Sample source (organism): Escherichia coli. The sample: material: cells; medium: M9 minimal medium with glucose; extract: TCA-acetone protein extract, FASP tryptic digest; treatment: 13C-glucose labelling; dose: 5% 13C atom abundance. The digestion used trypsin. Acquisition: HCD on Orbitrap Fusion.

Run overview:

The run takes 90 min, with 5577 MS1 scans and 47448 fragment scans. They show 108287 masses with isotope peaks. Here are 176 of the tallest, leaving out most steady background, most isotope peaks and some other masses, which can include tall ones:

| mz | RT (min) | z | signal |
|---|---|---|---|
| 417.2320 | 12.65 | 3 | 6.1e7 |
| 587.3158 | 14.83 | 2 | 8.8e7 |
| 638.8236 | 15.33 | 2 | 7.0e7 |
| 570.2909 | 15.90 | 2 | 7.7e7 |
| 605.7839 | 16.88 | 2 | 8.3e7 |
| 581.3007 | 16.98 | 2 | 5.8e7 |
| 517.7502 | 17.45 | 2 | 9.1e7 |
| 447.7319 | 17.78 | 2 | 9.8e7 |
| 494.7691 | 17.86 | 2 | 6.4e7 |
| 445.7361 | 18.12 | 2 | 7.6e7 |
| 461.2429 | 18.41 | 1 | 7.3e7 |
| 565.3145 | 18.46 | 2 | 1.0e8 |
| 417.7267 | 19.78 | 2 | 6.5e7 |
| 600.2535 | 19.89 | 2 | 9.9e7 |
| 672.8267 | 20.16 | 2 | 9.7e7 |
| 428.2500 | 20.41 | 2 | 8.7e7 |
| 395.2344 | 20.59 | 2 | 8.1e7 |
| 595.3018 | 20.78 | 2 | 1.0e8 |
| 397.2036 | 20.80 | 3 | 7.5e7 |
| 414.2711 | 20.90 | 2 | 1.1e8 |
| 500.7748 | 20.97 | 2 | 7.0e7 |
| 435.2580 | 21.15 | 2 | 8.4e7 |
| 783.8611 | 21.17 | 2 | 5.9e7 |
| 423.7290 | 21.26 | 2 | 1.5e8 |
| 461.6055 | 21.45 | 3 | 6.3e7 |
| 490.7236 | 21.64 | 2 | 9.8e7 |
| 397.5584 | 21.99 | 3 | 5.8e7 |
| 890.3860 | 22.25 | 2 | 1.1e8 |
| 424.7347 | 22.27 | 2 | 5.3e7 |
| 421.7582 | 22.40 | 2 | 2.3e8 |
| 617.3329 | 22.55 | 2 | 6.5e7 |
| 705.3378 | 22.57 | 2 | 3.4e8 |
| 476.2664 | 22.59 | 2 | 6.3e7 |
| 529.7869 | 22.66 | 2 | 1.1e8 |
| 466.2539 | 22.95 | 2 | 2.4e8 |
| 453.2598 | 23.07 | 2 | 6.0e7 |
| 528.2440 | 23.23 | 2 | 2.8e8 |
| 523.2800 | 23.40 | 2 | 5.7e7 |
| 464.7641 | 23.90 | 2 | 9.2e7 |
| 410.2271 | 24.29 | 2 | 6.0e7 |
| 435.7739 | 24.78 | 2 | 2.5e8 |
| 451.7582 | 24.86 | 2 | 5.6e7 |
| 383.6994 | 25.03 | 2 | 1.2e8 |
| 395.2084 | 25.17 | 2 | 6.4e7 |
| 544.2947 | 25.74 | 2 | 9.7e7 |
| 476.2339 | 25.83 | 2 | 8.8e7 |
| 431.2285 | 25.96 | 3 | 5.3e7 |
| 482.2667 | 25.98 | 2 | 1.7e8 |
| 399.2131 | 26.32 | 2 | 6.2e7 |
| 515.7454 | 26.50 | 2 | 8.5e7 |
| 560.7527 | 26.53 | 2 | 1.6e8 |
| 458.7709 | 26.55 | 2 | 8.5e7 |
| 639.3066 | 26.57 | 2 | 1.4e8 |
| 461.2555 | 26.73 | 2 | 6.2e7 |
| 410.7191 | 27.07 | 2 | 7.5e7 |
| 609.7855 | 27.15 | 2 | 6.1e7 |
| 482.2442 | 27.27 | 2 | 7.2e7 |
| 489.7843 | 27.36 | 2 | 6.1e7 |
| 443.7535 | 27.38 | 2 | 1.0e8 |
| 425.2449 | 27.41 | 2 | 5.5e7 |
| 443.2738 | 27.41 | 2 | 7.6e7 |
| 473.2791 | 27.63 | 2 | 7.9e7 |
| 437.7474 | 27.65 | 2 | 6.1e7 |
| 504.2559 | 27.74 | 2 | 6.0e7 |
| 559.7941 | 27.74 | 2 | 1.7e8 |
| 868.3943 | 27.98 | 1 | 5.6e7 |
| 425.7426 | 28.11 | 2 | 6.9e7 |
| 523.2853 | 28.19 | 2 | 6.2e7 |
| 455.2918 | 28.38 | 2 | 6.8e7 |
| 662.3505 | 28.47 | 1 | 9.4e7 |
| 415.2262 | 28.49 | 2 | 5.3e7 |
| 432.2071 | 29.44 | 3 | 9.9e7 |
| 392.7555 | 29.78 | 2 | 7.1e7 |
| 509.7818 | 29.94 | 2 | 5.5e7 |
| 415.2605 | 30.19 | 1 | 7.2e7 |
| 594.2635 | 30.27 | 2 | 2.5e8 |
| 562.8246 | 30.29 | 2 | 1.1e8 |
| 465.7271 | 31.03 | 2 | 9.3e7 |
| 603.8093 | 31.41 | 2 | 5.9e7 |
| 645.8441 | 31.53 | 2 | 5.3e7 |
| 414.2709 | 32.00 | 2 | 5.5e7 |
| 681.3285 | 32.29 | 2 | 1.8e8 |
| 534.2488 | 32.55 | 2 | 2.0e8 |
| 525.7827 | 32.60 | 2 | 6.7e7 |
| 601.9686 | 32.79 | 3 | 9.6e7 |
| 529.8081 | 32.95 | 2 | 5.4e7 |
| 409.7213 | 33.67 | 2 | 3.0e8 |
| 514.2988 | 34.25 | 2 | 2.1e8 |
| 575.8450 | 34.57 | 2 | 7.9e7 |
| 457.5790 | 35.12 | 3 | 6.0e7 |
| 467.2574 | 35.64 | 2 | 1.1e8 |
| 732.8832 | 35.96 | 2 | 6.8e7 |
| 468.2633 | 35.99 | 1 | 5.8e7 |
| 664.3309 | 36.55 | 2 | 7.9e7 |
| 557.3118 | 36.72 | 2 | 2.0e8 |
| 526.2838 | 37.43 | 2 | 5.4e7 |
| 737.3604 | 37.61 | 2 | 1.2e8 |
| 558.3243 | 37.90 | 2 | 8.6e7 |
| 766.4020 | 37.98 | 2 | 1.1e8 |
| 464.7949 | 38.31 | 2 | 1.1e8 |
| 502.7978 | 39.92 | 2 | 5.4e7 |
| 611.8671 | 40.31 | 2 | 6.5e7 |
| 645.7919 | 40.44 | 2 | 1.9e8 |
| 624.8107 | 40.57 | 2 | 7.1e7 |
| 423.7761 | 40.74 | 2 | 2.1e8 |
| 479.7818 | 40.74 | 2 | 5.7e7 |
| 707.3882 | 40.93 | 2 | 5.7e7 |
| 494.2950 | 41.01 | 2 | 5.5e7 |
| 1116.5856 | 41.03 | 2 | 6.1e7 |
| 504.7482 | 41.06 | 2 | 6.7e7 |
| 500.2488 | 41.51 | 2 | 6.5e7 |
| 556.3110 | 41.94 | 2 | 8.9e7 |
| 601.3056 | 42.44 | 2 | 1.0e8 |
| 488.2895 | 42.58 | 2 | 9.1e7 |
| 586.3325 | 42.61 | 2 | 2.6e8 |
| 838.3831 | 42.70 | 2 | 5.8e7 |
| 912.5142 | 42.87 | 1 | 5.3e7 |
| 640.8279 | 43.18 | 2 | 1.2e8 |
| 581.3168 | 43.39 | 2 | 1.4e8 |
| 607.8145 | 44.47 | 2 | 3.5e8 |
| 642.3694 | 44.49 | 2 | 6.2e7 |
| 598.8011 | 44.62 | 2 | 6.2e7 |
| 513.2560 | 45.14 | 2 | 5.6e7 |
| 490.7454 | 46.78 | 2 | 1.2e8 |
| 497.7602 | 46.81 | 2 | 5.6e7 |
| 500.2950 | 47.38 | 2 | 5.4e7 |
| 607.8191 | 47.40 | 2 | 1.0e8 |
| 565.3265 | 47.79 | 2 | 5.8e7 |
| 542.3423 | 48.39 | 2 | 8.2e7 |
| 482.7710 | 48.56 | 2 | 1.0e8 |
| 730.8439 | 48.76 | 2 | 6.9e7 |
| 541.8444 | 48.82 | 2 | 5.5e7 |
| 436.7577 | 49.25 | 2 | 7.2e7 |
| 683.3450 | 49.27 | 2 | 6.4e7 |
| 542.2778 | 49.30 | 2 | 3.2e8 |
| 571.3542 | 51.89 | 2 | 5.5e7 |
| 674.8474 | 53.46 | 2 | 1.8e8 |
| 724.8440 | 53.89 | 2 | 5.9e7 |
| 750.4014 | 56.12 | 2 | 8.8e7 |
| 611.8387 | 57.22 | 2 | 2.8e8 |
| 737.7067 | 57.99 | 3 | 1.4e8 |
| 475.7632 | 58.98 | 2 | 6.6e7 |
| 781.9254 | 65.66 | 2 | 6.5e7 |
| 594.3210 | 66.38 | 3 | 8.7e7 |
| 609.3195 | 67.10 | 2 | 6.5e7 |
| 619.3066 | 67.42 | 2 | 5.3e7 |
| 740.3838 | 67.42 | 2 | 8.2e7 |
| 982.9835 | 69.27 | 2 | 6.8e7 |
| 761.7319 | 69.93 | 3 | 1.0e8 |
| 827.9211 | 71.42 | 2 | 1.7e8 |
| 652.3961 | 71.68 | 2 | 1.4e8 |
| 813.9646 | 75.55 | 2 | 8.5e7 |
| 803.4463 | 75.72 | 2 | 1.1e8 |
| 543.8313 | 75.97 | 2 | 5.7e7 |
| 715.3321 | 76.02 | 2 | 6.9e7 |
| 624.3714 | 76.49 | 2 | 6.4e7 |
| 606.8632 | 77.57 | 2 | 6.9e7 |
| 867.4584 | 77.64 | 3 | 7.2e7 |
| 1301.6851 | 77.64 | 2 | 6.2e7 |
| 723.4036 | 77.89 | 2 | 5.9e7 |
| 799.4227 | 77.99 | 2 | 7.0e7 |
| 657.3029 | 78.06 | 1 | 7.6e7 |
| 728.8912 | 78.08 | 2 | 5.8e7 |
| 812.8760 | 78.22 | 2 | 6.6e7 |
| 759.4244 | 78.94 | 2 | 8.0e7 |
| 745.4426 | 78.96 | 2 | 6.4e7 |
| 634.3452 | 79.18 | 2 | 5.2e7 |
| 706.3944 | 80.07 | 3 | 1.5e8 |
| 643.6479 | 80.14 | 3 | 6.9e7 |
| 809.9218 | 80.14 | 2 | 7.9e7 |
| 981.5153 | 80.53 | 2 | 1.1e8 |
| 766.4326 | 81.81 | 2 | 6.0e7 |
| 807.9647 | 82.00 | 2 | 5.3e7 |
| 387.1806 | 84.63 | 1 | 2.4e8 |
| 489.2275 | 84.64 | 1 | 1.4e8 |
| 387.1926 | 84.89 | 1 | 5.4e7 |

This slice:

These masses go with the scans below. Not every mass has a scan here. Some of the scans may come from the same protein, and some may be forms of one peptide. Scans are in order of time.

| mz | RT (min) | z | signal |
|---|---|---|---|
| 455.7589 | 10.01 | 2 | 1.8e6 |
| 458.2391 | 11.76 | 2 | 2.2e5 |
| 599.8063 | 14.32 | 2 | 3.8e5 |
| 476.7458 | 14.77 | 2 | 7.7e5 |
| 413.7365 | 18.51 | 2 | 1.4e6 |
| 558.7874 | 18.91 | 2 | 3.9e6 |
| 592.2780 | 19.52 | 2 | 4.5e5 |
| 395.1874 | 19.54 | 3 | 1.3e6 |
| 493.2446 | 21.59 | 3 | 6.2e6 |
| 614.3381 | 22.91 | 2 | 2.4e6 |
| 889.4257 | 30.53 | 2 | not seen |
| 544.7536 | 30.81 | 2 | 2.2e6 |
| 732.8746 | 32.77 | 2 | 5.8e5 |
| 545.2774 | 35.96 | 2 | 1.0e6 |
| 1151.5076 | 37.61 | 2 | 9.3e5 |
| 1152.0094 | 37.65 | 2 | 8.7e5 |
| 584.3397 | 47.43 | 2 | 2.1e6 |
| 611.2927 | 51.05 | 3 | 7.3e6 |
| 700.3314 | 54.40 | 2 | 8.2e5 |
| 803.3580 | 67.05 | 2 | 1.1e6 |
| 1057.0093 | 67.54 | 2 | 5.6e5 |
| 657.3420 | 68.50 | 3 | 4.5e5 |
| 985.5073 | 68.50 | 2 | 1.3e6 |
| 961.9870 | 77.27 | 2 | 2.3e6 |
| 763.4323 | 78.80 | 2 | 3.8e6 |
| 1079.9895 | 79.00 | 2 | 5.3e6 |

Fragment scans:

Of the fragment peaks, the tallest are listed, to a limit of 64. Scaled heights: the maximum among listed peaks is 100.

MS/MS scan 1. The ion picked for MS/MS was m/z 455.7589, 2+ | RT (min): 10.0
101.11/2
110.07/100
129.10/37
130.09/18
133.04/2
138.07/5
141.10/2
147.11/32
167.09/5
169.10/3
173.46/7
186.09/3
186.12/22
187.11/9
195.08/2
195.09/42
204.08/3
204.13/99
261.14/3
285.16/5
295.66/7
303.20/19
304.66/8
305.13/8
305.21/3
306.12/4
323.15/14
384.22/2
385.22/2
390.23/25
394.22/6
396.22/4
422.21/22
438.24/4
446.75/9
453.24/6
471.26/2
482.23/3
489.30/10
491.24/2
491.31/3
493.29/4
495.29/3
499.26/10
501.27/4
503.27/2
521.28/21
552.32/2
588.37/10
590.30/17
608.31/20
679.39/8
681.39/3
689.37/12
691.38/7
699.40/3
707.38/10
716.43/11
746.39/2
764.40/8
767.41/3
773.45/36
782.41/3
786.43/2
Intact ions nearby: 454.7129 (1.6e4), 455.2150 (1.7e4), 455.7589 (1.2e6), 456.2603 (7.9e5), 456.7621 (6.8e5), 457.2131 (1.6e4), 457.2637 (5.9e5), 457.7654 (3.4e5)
Fragment ions: {"147.11": "y1", "204.13": "y2", "303.20": "y3", "390.23": "y4", "489.30": "y5", "588.37": "y6", "716.43": "y7", "773.45": "y8", "195.09": "b2", "323.15": "b3", "422.21": "b4", "521.28": "b5", "261.14": "b5²⁺", "608.31": "b6", "304.66": "b6²⁺", "707.38": "b7", "764.40": "b8", "129.10": "y1-H2O", "130.09": "y1-NH3", "186.12": "y2-H2O", "187.11": "y2-NH3", "699.40": "y7-NH3", "305.13": "b3-H2O", "306.12": "b3-NH3", "503.27": "b5-H2O", "590.30": "b6-H2O", "295.66": "b6-H2O²⁺", "689.37": "b7-H2O", "746.39": "b8-H2O", "167.09": "a2", "394.22": "a4", "493.29": "a5", "679.39": "a7", "446.75": "parent-H2O²⁺", "186.09": "int(GQ)", "285.16": "int(GQV)", "384.22": "int(GQVV)", "101.11": "imm K", "110.07": "imm H"}
Sequence: HGQVVSVGK, probability 99%

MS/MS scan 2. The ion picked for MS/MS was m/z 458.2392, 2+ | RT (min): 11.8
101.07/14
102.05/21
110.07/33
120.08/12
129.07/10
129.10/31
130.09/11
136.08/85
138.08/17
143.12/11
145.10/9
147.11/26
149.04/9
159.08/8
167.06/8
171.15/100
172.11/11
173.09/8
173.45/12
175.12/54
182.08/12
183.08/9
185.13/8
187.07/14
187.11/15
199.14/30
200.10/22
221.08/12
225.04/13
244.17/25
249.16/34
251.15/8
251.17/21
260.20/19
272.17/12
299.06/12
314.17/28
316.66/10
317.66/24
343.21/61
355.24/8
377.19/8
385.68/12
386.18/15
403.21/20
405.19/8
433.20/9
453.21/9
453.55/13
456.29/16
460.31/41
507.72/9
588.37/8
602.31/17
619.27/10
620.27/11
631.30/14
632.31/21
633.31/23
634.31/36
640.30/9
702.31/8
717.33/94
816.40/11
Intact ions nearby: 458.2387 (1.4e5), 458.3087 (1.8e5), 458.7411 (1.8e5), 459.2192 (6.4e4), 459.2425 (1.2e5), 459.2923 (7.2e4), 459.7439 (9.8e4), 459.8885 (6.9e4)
Fragment ions: {"175.12": "y1", "403.21": "y3", "602.31": "y5", "717.33": "y6", "816.40": "y7", "199.14": "b2", "314.17": "b3", "386.18": "y3-NH3", "171.15": "a2", "101.07": "imm Q"}
Sequence: VVDAQPMR, probability 98%

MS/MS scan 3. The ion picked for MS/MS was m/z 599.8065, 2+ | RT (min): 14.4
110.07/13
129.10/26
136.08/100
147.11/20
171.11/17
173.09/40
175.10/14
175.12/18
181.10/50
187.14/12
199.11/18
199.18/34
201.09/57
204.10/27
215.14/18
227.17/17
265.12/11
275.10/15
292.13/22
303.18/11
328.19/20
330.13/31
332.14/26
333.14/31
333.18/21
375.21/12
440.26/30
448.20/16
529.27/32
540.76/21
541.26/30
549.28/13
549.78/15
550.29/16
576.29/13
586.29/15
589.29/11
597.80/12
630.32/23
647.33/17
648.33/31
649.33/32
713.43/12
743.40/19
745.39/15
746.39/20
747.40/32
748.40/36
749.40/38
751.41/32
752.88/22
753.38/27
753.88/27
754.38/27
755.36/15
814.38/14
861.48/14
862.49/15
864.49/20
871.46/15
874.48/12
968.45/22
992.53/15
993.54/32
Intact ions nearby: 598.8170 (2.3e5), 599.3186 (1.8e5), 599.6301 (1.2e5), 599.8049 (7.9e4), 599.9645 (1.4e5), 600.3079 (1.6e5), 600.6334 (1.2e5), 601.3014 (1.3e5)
Fragment ions: {"175.12": "y1", "303.18": "y2", "529.27": "y4", "630.32": "y5", "743.40": "y6", "871.46": "y7", "549.28": "y9²⁺", "199.11": "b2", "181.10": "b2-H2O", "171.11": "a2", "549.78": "y9²⁺ M+1", "550.29": "y9²⁺ M+2"}
Sequence: TPEQLTPEQR, probability 90%

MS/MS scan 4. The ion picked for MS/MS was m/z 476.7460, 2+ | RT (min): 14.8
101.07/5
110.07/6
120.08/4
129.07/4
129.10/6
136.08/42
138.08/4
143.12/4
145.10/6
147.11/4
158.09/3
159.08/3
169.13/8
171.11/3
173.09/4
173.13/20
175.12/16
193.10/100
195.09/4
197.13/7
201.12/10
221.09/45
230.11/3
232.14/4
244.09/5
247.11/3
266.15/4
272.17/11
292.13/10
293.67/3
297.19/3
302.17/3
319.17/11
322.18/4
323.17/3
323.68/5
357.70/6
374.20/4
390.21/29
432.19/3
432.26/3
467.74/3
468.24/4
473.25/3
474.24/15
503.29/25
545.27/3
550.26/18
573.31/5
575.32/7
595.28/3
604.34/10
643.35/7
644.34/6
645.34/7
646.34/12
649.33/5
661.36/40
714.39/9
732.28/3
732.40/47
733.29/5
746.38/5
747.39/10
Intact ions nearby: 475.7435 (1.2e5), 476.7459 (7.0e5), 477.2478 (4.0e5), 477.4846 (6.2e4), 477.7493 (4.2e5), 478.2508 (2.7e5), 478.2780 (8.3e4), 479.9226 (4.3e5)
Fragment ions: {"175.12": "y1", "232.14": "y2", "319.17": "y3", "390.21": "y4", "503.29": "y5", "604.34": "y6", "661.36": "y7", "732.40": "y8", "221.09": "b2", "292.13": "b3", "158.09": "y1-NH3", "293.67": "y6-H2O²⁺", "643.35": "y7-H2O", "644.34": "y7-NH3", "322.18": "y7-H2O²⁺", "714.39": "y8-H2O", "357.70": "y8-H2O²⁺", "432.19": "b5-H2O", "545.27": "b6-H2O", "193.10": "a2", "467.74": "parent-H2O²⁺", "101.07": "int(AG-CO)", "129.07": "int(AG)", "159.08": "int(GT)", "230.11": "int(AGT)", "136.08": "imm Y"}
Sequence: GYAGTLASGR, probability 99%

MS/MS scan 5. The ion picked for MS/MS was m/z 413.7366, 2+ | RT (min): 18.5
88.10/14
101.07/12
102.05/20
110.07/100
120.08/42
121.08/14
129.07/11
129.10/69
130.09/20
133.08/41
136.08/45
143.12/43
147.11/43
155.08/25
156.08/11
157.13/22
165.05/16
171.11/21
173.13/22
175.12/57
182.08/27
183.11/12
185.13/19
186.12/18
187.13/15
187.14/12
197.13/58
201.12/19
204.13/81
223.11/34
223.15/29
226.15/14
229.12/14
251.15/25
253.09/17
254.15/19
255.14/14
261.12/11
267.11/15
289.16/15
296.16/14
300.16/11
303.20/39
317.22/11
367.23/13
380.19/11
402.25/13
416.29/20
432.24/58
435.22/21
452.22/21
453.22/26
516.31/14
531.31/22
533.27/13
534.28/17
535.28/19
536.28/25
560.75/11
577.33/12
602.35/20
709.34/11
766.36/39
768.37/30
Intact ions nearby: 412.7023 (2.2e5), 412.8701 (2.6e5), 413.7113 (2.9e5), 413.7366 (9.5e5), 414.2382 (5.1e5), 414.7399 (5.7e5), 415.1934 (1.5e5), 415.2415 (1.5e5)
Fragment ions: {"147.11": "y1", "432.24": "y4", "531.31": "y5", "602.35": "y6", "296.16": "b3", "129.10": "y1-H2O", "130.09": "y1-NH3", "197.13": "a2", "101.07": "imm Q"}
Sequence: [Gln->pyro-Glu]-QLAVLGDK, probability 85%

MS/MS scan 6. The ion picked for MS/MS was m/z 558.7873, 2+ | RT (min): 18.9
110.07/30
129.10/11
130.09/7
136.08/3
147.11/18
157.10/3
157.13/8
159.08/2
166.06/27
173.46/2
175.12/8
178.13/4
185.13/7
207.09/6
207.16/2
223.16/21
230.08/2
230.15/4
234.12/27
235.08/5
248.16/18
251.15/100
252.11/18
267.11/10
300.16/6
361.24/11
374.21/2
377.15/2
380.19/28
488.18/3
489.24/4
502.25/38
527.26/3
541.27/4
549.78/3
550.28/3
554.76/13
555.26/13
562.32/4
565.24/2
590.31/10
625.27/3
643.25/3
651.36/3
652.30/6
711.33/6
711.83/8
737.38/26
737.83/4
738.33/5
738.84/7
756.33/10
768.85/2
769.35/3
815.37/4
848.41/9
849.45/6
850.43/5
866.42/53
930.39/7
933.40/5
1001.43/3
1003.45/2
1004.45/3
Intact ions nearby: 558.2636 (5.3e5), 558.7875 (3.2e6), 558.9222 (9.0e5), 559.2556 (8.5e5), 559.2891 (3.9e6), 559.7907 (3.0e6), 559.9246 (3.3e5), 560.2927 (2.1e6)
Fragment ions: {"147.11": "y1", "248.16": "y2", "361.24": "y3", "590.31": "y6", "737.38": "y7", "866.42": "y8", "502.25": "y9²⁺", "251.15": "b2", "380.19": "b3", "527.26": "b4", "756.33": "b7", "129.10": "y1-H2O", "130.09": "y1-NH3", "230.15": "y2-H2O", "848.41": "y8-H2O", "223.16": "a2", "549.78": "parent-H2O²⁺", "230.08": "int(GGD)", "267.11": "int(HE)", "377.15": "int(FGGD)", "110.07": "imm H", "550.28": "parent-H2O²⁺ M+1"}
Sequence: LHEFGGDITK, probability 99%

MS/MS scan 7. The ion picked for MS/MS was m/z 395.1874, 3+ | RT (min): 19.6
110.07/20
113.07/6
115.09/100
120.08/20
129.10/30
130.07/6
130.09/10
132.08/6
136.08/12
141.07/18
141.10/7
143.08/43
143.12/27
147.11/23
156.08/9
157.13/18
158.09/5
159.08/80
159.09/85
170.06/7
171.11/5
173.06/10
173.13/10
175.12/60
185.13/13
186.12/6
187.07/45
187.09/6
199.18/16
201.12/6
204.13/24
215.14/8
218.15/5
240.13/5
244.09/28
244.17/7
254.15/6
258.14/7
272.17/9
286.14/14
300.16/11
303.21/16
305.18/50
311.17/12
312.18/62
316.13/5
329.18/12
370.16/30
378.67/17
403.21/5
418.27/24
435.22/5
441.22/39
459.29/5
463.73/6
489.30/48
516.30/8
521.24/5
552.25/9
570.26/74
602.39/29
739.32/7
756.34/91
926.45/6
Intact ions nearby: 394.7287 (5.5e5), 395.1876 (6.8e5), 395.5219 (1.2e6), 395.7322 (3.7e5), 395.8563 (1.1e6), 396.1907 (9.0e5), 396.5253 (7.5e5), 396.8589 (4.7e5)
Fragment ions: {"175.12": "y1", "312.18": "y2", "441.22": "y3", "570.26": "y4", "756.34": "y5", "378.67": "y5²⁺", "435.22": "y6²⁺", "926.45": "y7", "463.73": "y7²⁺", "521.24": "y8²⁺", "143.08": "b2", "158.09": "y1-NH3", "552.25": "y4-H2O", "739.32": "y5-NH3", "370.16": "y5-NH3²⁺", "115.09": "a2", "143.12": "int(GL-CO)", "171.11": "int(GL)", "173.06": "int(DG)", "244.09": "int(ADG)", "286.14": "int(DGL)", "316.13": "int(WE)", "110.07": "imm H", "159.09": "imm W"}
Sequence: AADGLWEEHR, probability 99%
Likely interfering peptide: DALAITGK, charge 2, m/z 394.73; its peaks: y1 147.11, b2 187.07, y2 204.13, b3 300.16, y3 305.18, y4 418.27, y5 489.30, y6 602.39

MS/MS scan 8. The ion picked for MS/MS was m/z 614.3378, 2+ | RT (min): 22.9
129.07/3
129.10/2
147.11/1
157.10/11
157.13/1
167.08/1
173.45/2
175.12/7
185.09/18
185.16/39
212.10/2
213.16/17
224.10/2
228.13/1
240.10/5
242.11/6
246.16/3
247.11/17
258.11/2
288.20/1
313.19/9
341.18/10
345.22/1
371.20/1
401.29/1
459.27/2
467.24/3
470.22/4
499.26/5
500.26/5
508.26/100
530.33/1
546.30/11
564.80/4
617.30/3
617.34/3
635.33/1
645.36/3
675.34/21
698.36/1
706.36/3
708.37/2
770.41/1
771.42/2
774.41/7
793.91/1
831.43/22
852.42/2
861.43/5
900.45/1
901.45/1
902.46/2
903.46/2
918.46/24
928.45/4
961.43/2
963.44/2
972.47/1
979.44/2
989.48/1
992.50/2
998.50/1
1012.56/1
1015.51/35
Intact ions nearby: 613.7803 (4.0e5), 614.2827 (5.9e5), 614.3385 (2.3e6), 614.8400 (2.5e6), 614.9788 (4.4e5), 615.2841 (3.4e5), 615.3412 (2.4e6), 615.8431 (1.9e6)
Fragment ions: {"175.12": "y1", "246.16": "y2", "345.22": "y3", "459.27": "y4", "546.30": "y5", "675.34": "y6", "774.41": "y7", "831.43": "y8", "918.46": "y9", "1015.51": "y10", "508.26": "y10²⁺", "564.80": "y11²⁺", "213.16": "b2", "900.45": "y9-H2O", "499.26": "y10-H2O²⁺", "185.16": "a2", "129.10": "int(GV-CO)", "157.10": "int(GV)", "167.08": "int(PS-H2O)", "185.09": "int(PS)", "224.10": "int(PSG-H2O)", "242.11": "int(PSG)", "341.18": "int(PSGV)", "470.22": "int(PSGVE)", "901.45": "y9-H2O M+1"}
Sequence: VLPSGVESNVAR, probability 99%

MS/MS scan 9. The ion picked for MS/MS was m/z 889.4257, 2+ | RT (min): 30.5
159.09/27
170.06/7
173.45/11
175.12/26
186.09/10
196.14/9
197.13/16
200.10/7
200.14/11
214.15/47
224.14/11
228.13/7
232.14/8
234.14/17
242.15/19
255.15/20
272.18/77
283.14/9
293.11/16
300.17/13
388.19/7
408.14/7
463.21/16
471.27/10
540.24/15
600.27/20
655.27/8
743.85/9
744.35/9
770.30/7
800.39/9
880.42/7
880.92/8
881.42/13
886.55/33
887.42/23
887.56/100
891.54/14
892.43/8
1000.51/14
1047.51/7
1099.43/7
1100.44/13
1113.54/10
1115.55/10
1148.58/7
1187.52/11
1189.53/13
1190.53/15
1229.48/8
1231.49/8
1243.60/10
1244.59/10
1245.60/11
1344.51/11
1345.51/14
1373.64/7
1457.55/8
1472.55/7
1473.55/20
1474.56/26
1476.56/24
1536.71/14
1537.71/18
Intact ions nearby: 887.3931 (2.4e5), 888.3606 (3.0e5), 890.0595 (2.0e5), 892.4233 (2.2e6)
Fragment ions: {"234.14": "y2", "463.21": "y4", "600.27": "y5", "800.39": "y7", "887.42": "y8", "1000.51": "y9", "1243.60": "y11", "242.15": "b2", "224.14": "b2-H2O", "388.19": "b3-NH3", "214.15": "a2", "880.42": "parent-NH3²⁺", "408.14": "int(YED)", "880.92": "parent-NH3²⁺ M+1", "881.42": "parent-NH3²⁺ M+2"}
Sequence: QIYEDQLSSLHNDSK as its M+1 isotope, probability 99%

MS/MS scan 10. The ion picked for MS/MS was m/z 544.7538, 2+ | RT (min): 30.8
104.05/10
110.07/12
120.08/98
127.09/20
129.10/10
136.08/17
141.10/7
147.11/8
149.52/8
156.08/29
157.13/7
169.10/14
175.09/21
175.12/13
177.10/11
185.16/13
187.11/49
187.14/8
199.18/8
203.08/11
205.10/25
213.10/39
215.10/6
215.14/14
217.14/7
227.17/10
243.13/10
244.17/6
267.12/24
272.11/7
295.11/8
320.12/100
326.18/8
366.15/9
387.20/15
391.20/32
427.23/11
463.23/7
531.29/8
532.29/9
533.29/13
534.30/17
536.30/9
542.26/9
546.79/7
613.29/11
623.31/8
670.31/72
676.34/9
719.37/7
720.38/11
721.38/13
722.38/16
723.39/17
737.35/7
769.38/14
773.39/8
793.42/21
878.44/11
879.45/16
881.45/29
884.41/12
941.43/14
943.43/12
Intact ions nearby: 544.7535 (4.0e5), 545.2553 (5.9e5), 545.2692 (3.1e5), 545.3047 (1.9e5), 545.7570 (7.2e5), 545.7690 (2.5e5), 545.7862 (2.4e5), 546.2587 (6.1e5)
Fragment ions: {"156.08": "y1", "213.10": "y2", "326.18": "y3", "427.23": "y4", "542.26": "y5", "613.29": "y6", "670.31": "y7", "769.38": "y8", "884.41": "y9", "941.43": "y10", "205.10": "b2", "320.12": "b3", "177.10": "a2", "187.11": "int(DV-CO)", "187.14": "int(TL-CO)", "215.10": "int(DV)", "215.14": "int(TL)", "110.07": "imm H", "120.08": "imm F"}
Sequence: FGDVGADTLGH, probability 99%

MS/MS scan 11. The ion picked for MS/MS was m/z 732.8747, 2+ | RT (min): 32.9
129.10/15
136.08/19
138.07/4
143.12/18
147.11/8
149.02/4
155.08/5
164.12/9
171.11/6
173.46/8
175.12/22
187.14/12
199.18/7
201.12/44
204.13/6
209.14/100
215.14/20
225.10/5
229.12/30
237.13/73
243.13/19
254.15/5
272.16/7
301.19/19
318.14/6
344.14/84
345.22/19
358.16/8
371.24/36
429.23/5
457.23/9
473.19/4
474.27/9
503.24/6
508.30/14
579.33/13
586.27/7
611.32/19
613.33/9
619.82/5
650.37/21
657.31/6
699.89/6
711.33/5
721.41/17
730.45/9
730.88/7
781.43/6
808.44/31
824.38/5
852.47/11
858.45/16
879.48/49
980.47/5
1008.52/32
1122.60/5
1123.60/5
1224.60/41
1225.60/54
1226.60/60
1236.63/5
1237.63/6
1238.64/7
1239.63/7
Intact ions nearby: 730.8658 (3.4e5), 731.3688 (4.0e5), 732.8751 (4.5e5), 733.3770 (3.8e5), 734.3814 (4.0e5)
Fragment ions: {"175.12": "y1", "371.24": "y3", "508.30": "y4", "579.33": "y5", "650.37": "y6", "721.41": "y7", "808.44": "y8", "879.48": "y9", "1008.52": "y10", "1236.63": "y12", "229.12": "b2", "344.14": "b3", "457.23": "b4", "586.27": "b5", "657.31": "b6", "201.12": "a2", "429.23": "a4", "358.16": "int(DLE)", "1237.63": "y12 M+1", "1238.64": "y12 M+2", "1239.63": "y12 M+3"}
Sequence: DLDLEASAAAHPVR, probability 99%

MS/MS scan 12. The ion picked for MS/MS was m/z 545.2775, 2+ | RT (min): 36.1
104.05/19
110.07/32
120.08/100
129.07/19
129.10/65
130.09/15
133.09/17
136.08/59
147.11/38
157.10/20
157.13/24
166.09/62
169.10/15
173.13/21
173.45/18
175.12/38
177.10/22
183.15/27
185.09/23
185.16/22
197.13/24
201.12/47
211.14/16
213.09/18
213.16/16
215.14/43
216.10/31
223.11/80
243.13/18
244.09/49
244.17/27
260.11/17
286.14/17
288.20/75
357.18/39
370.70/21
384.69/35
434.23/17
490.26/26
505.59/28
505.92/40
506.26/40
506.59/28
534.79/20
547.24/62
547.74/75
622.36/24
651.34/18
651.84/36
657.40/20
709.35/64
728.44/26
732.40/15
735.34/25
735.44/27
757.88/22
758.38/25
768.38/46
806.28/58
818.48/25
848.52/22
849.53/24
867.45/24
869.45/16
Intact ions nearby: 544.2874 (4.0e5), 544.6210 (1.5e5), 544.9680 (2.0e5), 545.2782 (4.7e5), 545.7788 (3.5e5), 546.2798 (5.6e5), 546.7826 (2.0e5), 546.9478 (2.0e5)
Fragment ions: {"166.09": "y1", "223.11": "y2", "768.38": "b6", "384.69": "b6²⁺", "867.45": "b7", "434.23": "b7²⁺", "110.07": "imm H", "120.08": "imm F", "136.08": "imm Y"}
Sequence: DHRPYVVGF, probability 25%

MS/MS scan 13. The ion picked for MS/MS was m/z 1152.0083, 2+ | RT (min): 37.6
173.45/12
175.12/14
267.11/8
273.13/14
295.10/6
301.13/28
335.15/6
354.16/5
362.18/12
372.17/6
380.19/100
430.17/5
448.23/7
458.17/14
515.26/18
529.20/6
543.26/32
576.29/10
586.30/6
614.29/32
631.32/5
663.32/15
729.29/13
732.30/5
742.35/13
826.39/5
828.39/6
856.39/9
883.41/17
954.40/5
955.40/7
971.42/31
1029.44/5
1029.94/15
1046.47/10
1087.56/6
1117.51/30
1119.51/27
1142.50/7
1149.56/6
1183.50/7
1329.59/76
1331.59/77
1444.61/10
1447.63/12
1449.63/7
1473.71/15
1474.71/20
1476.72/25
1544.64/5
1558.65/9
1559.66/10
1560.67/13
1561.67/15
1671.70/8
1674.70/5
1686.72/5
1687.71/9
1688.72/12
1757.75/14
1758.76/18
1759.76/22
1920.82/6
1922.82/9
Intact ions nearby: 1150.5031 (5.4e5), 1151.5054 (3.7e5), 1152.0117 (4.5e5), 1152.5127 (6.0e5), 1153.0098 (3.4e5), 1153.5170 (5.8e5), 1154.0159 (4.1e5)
Fragment ions: {"175.12": "y1", "335.15": "y2", "448.23": "y3", "576.29": "y5", "663.32": "y6", "826.39": "y7", "883.41": "y8", "1046.47": "y9", "1117.51": "y10", "1329.59": "y12", "1444.61": "y13", "1558.65": "y14", "1686.72": "y15", "1757.75": "y16", "1920.82": "y17", "1029.44": "y18²⁺", "380.19": "b3", "543.26": "b4", "614.29": "b5", "742.35": "b6", "856.39": "b7", "971.42": "b8", "1183.50": "b10", "362.18": "b3-H2O", "954.40": "b8-NH3", "729.29": "b13-NH3²⁺", "515.26": "a4", "586.30": "a5", "267.11": "int(EH)", "273.13": "int(HY-CO)", "301.13": "int(HY)", "372.17": "int(HYA)", "430.17": "int(EHY)", "955.40": "b8-NH3 M+1", "1029.94": "y18²⁺ M+1", "1559.66": "y14 M+1", "1560.67": "y14 M+2", "1561.67": "y14 M+3", "1687.71": "y15 M+1", "1688.72": "y15 M+2", "1758.76": "y16 M+1", "1759.76": "y16 M+2"}
Sequence: LEHYAQNDPDAYGYSGALC[Carbamidomethyl]R as its M+3 isotope, probability 99%

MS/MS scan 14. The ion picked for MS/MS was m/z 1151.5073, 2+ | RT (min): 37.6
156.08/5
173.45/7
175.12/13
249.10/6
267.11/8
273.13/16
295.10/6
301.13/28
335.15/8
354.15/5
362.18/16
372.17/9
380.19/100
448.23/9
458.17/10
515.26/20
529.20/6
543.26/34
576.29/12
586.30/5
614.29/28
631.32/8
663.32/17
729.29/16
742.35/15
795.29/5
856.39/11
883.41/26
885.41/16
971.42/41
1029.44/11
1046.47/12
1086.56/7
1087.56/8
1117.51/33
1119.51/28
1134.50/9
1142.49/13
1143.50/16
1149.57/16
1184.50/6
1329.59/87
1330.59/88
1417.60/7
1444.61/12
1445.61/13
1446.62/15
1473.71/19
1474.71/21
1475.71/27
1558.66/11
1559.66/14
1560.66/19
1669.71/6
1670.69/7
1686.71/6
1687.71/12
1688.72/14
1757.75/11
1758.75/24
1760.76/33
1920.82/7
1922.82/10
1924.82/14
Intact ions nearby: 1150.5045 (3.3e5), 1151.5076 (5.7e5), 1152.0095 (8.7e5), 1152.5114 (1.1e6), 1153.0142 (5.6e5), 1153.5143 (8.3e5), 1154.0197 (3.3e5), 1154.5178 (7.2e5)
Fragment ions: {"175.12": "y1", "335.15": "y2", "448.23": "y3", "576.29": "y5", "663.32": "y6", "883.41": "y8", "1046.47": "y9", "1117.51": "y10", "1329.59": "y12", "1444.61": "y13", "1558.66": "y14", "1686.71": "y15", "1757.75": "y16", "1920.82": "y17", "1029.44": "y18²⁺", "380.19": "b3", "543.26": "b4", "614.29": "b5", "742.35": "b6", "856.39": "b7", "971.42": "b8", "1417.60": "b12", "362.18": "b3-H2O", "729.29": "b13-NH3²⁺", "515.26": "a4", "586.30": "a5", "249.10": "int(EH-H2O)", "267.11": "int(EH)", "273.13": "int(HY-CO)", "301.13": "int(HY)", "372.17": "int(HYA)", "1330.59": "y12 M+1", "1445.61": "y13 M+1", "1446.62": "y13 M+2", "1559.66": "y14 M+1", "1560.66": "y14 M+2", "1687.71": "y15 M+1", "1688.72": "y15 M+2", "1758.75": "y16 M+1"}
Sequence: LEHYAQNDPDAYGYSGALC[Carbamidomethyl]R as its M+2 isotope, probability 99%

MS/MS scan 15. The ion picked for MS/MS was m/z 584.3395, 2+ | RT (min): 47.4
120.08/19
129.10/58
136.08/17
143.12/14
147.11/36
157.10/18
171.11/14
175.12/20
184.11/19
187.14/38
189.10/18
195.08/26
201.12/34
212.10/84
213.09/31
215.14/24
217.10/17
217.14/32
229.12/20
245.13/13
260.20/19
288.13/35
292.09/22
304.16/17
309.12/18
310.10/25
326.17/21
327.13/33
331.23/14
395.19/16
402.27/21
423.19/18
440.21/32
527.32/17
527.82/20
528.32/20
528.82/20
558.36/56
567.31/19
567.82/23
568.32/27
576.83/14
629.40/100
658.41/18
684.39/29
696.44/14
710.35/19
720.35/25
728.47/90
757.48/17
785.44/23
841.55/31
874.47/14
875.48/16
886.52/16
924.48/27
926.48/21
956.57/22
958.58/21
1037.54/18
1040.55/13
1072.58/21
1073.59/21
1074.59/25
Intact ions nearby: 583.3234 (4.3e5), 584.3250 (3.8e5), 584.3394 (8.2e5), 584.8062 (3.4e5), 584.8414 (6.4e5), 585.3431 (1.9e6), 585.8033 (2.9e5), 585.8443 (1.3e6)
Fragment ions: {"147.11": "y1", "260.20": "y2", "331.23": "y3", "402.27": "y4", "558.36": "y6", "629.40": "y7", "728.47": "y8", "841.55": "y9", "956.57": "y10", "527.32": "y11²⁺", "212.10": "b2", "327.13": "b3", "440.21": "b4", "129.10": "y1-H2O", "195.08": "b2-NH3", "309.12": "b3-H2O", "310.10": "b3-NH3", "423.19": "b4-NH3", "184.11": "a2", "326.17": "int(PDI)", "527.82": "y11²⁺ M+1", "528.32": "y11²⁺ M+2", "528.82": "y11²⁺ M+3"}
Sequence: NPDIVAGVAALK, probability 99%

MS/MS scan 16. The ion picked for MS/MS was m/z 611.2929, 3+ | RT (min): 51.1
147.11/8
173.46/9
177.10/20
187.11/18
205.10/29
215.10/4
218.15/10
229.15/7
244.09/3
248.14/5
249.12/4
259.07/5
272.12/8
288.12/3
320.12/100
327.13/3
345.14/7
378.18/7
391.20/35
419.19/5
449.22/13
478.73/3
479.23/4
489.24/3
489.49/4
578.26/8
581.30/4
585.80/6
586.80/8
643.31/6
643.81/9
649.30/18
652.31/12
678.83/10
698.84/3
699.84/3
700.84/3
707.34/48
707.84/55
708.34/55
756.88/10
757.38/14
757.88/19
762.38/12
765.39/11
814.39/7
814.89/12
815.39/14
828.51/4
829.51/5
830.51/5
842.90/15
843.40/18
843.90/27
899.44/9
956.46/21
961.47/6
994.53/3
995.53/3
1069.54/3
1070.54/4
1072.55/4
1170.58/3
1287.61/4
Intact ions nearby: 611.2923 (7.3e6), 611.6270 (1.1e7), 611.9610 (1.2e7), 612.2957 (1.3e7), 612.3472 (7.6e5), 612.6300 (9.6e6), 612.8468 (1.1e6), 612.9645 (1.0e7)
Relative to scan 10, the neutral mass is about 743.36 Da heavier. The peaks in common include scan 10's b2 and b3. Moved by the same mass: scan 10's y1 to 899.44 (y8 here), y2 to 956.46 (y9 here), y3 to 1069.54 (y10 here), y4 to 1170.58 (y11 here).
Fragment ions: {"147.11": "y1", "218.15": "y2", "378.18": "y3", "449.22": "y4", "578.26": "y5", "649.30": "y6", "762.38": "y7", "899.44": "y8", "956.46": "y9", "478.73": "y9²⁺", "1069.54": "y10", "1170.58": "y11", "585.80": "y11²⁺", "643.31": "y12²⁺", "678.83": "y13²⁺", "707.34": "y14²⁺", "756.88": "y15²⁺", "814.39": "y16²⁺", "842.90": "y17²⁺", "205.10": "b2", "320.12": "b3", "419.19": "b4", "177.10": "a2", "391.20": "a4", "187.11": "int(DV-CO)", "215.10": "int(DV)", "244.09": "int(GAD)", "272.12": "int(GDV)", "288.12": "int(ADT)", "345.14": "int(GADT)", "643.81": "y12²⁺ M+1", "707.84": "y14²⁺ M+1", "708.34": "y14²⁺ M+2", "757.38": "y15²⁺ M+1", "757.88": "y15²⁺ M+2", "814.89": "y16²⁺ M+1", "815.39": "y16²⁺ M+2", "843.40": "y17²⁺ M+1", "843.90": "y17²⁺ M+2", "1070.54": "y10 M+1"}
Sequence: FGDVGADTLGHIAEAC[Carbamidomethyl]AK, probability 99%

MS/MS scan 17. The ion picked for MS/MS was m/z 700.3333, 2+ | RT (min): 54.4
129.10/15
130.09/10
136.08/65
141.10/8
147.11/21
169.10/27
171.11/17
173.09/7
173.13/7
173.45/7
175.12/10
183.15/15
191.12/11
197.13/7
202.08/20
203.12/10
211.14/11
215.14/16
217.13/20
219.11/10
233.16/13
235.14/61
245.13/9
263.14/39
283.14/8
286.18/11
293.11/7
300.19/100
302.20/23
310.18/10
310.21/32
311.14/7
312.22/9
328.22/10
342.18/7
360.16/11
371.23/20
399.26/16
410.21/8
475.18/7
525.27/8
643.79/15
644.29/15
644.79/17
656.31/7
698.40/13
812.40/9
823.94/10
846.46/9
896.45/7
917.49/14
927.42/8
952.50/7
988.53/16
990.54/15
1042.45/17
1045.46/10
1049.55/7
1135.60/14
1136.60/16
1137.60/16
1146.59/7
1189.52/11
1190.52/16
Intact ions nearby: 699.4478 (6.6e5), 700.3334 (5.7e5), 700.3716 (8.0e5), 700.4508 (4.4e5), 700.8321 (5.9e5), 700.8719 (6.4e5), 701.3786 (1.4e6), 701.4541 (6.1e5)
Fragment ions: {"147.11": "y1", "310.18": "y2", "525.27": "y4", "656.31": "y5", "812.40": "y7", "927.42": "y8", "1042.45": "y9", "1189.52": "y10", "643.79": "y11²⁺", "211.14": "b2", "129.10": "y1-H2O", "130.09": "y1-NH3", "183.15": "a2", "360.16": "int(PFD)", "475.18": "int(PFDD)", "136.08": "imm Y", "644.29": "y11²⁺ M+1", "644.79": "y11²⁺ M+2"}
Sequence: LPFDDGVMSQYK, probability 99%
Likely interfering peptide: VYFAADEQTLLK, charge 2, m/z 699.37; its peaks: b2 263.14, b3 410.21, y7 846.46, y8 917.49, y9 988.53, y10 1135.60

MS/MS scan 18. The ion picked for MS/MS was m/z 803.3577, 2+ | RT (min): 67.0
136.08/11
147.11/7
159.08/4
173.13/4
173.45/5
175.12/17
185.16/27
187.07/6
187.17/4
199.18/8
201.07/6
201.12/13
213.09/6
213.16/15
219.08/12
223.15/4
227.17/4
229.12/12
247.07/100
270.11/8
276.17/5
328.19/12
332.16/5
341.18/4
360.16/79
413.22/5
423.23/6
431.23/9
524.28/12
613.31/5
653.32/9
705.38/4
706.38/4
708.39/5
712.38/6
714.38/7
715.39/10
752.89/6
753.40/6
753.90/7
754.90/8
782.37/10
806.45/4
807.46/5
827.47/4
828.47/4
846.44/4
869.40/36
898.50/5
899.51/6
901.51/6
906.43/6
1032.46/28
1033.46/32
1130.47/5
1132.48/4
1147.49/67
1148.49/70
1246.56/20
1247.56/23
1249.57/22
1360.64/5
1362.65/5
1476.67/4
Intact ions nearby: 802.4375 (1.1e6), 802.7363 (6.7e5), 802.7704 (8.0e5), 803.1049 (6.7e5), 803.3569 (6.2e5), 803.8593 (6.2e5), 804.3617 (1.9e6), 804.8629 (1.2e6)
Fragment ions: {"175.12": "y1", "276.17": "y2", "423.23": "y3", "524.28": "y4", "653.32": "y5", "782.37": "y6", "869.40": "y7", "1032.46": "y8", "1147.49": "y9", "1246.56": "y10", "247.07": "b2", "360.16": "b3", "219.08": "a2", "332.16": "a3", "185.16": "int(LV-CO)", "201.12": "int(DL-CO)", "213.16": "int(LV)", "229.12": "int(DL)", "328.19": "int(DLV)", "136.08": "imm Y", "1033.46": "y8 M+1", "1148.49": "y9 M+1", "1247.56": "y10 M+1"}
Sequence: MDLVDYSEETFTR, probability 99%

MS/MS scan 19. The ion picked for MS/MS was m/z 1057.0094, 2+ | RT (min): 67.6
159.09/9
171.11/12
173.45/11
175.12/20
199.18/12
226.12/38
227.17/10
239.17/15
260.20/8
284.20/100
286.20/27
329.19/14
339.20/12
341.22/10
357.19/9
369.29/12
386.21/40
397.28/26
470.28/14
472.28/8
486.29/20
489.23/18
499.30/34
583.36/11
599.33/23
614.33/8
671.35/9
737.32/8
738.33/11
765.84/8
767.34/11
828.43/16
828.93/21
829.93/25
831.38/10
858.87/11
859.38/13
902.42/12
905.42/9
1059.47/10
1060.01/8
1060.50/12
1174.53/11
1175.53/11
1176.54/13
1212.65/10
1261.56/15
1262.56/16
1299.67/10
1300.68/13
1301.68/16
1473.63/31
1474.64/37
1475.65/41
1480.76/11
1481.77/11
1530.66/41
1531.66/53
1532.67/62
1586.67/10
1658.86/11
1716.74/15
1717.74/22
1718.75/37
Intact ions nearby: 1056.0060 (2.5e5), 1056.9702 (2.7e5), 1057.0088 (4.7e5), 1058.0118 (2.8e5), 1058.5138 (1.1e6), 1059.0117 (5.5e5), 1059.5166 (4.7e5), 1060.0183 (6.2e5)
Fragment ions: {"175.12": "y1", "329.19": "y3", "386.21": "y4", "499.30": "y5", "614.33": "y6", "671.35": "y7", "831.38": "y8", "902.42": "y9", "1174.53": "y12", "1261.56": "y13", "1473.63": "y15", "737.32": "y15²⁺", "1530.66": "y16", "765.84": "y16²⁺", "1716.74": "y17", "858.87": "y17²⁺", "171.11": "b2", "284.20": "b3", "397.28": "b4", "583.36": "b5", "369.29": "a4", "357.19": "int(IWG)", "470.28": "int(LIWG)", "159.09": "imm W", "859.38": "y17²⁺ M+1", "1175.53": "y12 M+1", "1176.54": "y12 M+2", "1262.56": "y13 M+1", "1474.64": "y15 M+1", "1475.65": "y15 M+2", "1531.66": "y16 M+1", "1532.67": "y16 M+2", "1717.74": "y17 M+1", "1718.75": "y17 M+2"}
Sequence: GLLIWGPDSGSQAC[Carbamidomethyl]GDIGPGR, probability 99%

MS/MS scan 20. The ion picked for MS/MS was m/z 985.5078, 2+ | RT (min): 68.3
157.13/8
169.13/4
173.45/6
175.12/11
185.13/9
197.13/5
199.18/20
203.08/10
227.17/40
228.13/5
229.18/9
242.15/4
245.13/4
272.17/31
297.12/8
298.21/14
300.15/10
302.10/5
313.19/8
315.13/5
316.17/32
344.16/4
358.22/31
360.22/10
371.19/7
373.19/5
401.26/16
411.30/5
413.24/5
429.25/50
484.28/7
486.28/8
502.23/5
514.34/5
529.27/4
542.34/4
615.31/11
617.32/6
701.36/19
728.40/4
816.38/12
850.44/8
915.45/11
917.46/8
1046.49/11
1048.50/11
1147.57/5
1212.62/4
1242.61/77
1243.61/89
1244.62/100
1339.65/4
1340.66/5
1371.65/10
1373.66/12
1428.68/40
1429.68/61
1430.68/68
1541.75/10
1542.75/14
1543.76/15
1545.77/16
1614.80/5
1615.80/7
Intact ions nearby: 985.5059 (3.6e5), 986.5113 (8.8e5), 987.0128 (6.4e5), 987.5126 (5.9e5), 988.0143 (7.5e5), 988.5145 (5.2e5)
Fragment ions: {"175.12": "y1", "272.17": "y2", "529.27": "y4", "701.36": "y6", "816.38": "y7", "915.45": "y8", "1046.49": "y9", "1242.61": "y11", "1371.65": "y12", "1428.68": "y13", "1541.75": "y14", "227.17": "b2", "358.22": "b3", "429.25": "b4", "542.34": "b5", "728.40": "b7", "199.18": "a2", "401.26": "a4", "514.34": "a5", "242.15": "int(AIG)", "300.15": "int(IGE)", "316.17": "int(LMA)", "371.19": "int(AIGE)", "373.19": "int(MAIG)", "1243.61": "y11 M+1", "1244.62": "y11 M+2", "1429.68": "y13 M+1", "1430.68": "y13 M+2", "1542.75": "y14 M+1", "1543.76": "y14 M+2"}
Sequence: LLMAIGEPVMVDTAQEPR, probability 99%

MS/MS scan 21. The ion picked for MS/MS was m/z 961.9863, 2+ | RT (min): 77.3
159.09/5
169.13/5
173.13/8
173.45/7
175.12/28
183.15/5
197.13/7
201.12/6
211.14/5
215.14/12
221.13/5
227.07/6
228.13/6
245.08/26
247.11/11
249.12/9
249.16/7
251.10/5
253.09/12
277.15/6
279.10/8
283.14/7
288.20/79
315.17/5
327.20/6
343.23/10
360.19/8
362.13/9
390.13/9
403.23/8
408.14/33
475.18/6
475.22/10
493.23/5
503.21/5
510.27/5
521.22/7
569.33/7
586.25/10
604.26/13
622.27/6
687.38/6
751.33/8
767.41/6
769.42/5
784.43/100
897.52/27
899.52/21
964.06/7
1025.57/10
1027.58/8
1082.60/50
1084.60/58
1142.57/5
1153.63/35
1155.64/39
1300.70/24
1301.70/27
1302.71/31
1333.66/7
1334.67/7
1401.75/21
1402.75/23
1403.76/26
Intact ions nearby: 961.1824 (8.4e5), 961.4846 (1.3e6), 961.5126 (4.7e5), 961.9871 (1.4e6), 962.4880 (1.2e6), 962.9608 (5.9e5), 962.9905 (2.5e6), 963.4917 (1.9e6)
Fragment ions: {"175.12": "y1", "288.20": "y2", "403.23": "y3", "687.38": "y6", "784.43": "y7", "897.52": "y8", "1025.57": "y9", "1082.60": "y10", "1153.63": "y11", "1300.70": "y12", "1401.75": "y13", "245.08": "b2", "408.14": "b3", "521.22": "b4", "622.27": "b5", "767.41": "y7-NH3", "227.07": "b2-H2O", "390.13": "b3-H2O", "503.21": "b4-H2O", "604.26": "b5-H2O", "751.33": "b6-H2O", "493.23": "a4", "183.15": "int(LP-CO)", "197.13": "int(LT-H2O)", "211.14": "int(LP)", "215.14": "int(LT)", "221.13": "int(TF-CO)", "228.13": "int(NL)", "249.12": "int(TF)", "249.16": "int(YL-CO)", "251.10": "int(DY-CO)", "277.15": "int(YL)", "279.10": "int(DY)", "1301.70": "y12 M+1", "1302.71": "y12 M+2", "1402.75": "y13 M+1", "1403.76": "y13 M+2"}
Sequence: EDYLTFAGQLPGNLDIR as its M+1 isotope, probability 99%

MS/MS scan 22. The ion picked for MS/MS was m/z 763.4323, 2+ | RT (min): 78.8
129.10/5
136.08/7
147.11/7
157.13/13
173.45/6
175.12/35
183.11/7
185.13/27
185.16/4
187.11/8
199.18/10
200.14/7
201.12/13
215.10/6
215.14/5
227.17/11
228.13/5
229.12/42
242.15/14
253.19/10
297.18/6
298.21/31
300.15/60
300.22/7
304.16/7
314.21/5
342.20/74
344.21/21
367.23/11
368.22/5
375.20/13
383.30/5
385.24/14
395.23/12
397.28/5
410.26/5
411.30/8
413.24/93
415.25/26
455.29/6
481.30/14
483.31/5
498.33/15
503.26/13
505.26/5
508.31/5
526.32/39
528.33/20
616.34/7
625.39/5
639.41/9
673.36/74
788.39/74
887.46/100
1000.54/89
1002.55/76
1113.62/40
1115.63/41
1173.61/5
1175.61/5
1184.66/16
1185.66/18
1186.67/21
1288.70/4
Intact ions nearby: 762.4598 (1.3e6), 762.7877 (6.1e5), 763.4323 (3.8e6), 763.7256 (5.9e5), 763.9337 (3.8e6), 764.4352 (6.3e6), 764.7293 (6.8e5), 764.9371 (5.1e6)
Fragment ions: {"175.12": "y1", "304.16": "y2", "375.20": "y3", "503.26": "y4", "616.34": "y5", "673.36": "y6", "788.39": "y7", "887.46": "y8", "1000.54": "y9", "1113.62": "y10", "1184.66": "y11", "229.12": "b2", "342.20": "b3", "413.24": "b4", "526.32": "b5", "639.41": "b6", "395.23": "b4-H2O", "508.31": "b5-H2O", "201.12": "a2", "314.21": "a3", "385.24": "a4", "498.33": "a5", "157.13": "int(LA-CO)", "185.13": "int(LA)", "187.11": "int(VD-CO)", "199.18": "int(LL-CO)", "215.10": "int(VD)", "227.17": "int(LL)", "242.15": "int(LQ)", "298.21": "int(LAL)", "300.15": "int(DLA)", "397.28": "int(ALLV)", "411.30": "int(LALL)", "1185.66": "y11 M+1", "1186.67": "y11 M+2"}
Sequence: LDLALLVDGLQAER, probability 99%

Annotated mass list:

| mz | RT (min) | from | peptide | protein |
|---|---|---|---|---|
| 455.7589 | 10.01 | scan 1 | HGQVVSVGK | deoB |
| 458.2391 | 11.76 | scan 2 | VVDAQPMR | cysN |
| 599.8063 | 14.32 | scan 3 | TPEQLTPEQR | ftsN |
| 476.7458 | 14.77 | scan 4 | GYAGTLASGR | cysN |
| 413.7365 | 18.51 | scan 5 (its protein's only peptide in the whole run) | [Gln->pyro-Glu]-QLAVLGDK | Phage tail length tape measure protein (A0A0H3JFV0) (rests on one peptide) |
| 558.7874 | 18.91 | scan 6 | LHEFGGDITK | yeaG |
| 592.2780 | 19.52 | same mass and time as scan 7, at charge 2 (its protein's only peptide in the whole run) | AADGLWEEHR | cobB (rests on one peptide) |
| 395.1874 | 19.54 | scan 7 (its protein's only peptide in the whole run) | AADGLWEEHR | cobB (rests on one peptide) |
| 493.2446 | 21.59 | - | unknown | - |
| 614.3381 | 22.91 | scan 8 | VLPSGVESNVAR | cysN |
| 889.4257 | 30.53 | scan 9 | QIYEDQLSSLHNDSK as its M+1 isotope | cysN |
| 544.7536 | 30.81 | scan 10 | FGDVGADTLGH | deoB |
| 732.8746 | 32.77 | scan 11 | DLDLEASAAAHPVR | exbB |
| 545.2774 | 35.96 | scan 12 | DHRPYVVGF (only a guess) | coaBC, if the peptide is right |
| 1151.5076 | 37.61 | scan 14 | LEHYAQNDPDAYGYSGALC[Carbamidomethyl]R as its M+2 isotope | yeaG |
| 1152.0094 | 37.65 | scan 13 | LEHYAQNDPDAYGYSGALC[Carbamidomethyl]R as its M+3 isotope | yeaG |
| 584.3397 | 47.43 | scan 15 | NPDIVAGVAALK | coaBC |
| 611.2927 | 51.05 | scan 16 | FGDVGADTLGHIAEAC[Carbamidomethyl]AK | deoB |
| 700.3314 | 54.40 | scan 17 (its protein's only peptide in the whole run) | LPFDDGVMSQYK | yfdI (rests on one peptide) |
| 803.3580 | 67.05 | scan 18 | MDLVDYSEETFTR | cysN |
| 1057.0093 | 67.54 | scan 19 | GLLIWGPDSGSQAC[Carbamidomethyl]GDIGPGR | coaBC |
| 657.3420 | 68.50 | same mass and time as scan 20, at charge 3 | LLMAIGEPVMVDTAQEPR | yeaG |
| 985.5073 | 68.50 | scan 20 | LLMAIGEPVMVDTAQEPR | yeaG |
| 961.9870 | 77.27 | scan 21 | EDYLTFAGQLPGNLDIR as its M+1 isotope | cysN |
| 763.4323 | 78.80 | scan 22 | LDLALLVDGLQAER | cysN |
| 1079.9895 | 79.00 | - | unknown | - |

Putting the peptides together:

- Scans 1, 10 and 16: 3 peptides of Phosphopentomutase (deoB, P0A6K8). These scans cover residues 23-40 and 251-259 of its 407 residues.
- Scans 2, 4, 8, 9, 18, 21 and 22: 7 peptides of Sulfate adenylyltransferase subunit 1 (cysN, Q8X7X7). These scans cover residues 53-67, 76-89, 170-182, 185-201, 240-247, 262-271 and 280-291 of its 475 residues.
- Scans 6, 13, 14 and 20: 3 peptides of Serine/threonine kinase YeaG (yeaG, P0ACY5). These scans cover residues 42-59, 184-193 and 234-253 of its 644 residues.
- Scans 15 and 19: 2 peptides of Coenzyme A biosynthesis bifunctional protein CoaBC (coaBC, P0ABQ0). These scans cover residues 145-165 and 307-318 of its 406 residues. Scan 12 may belong here too.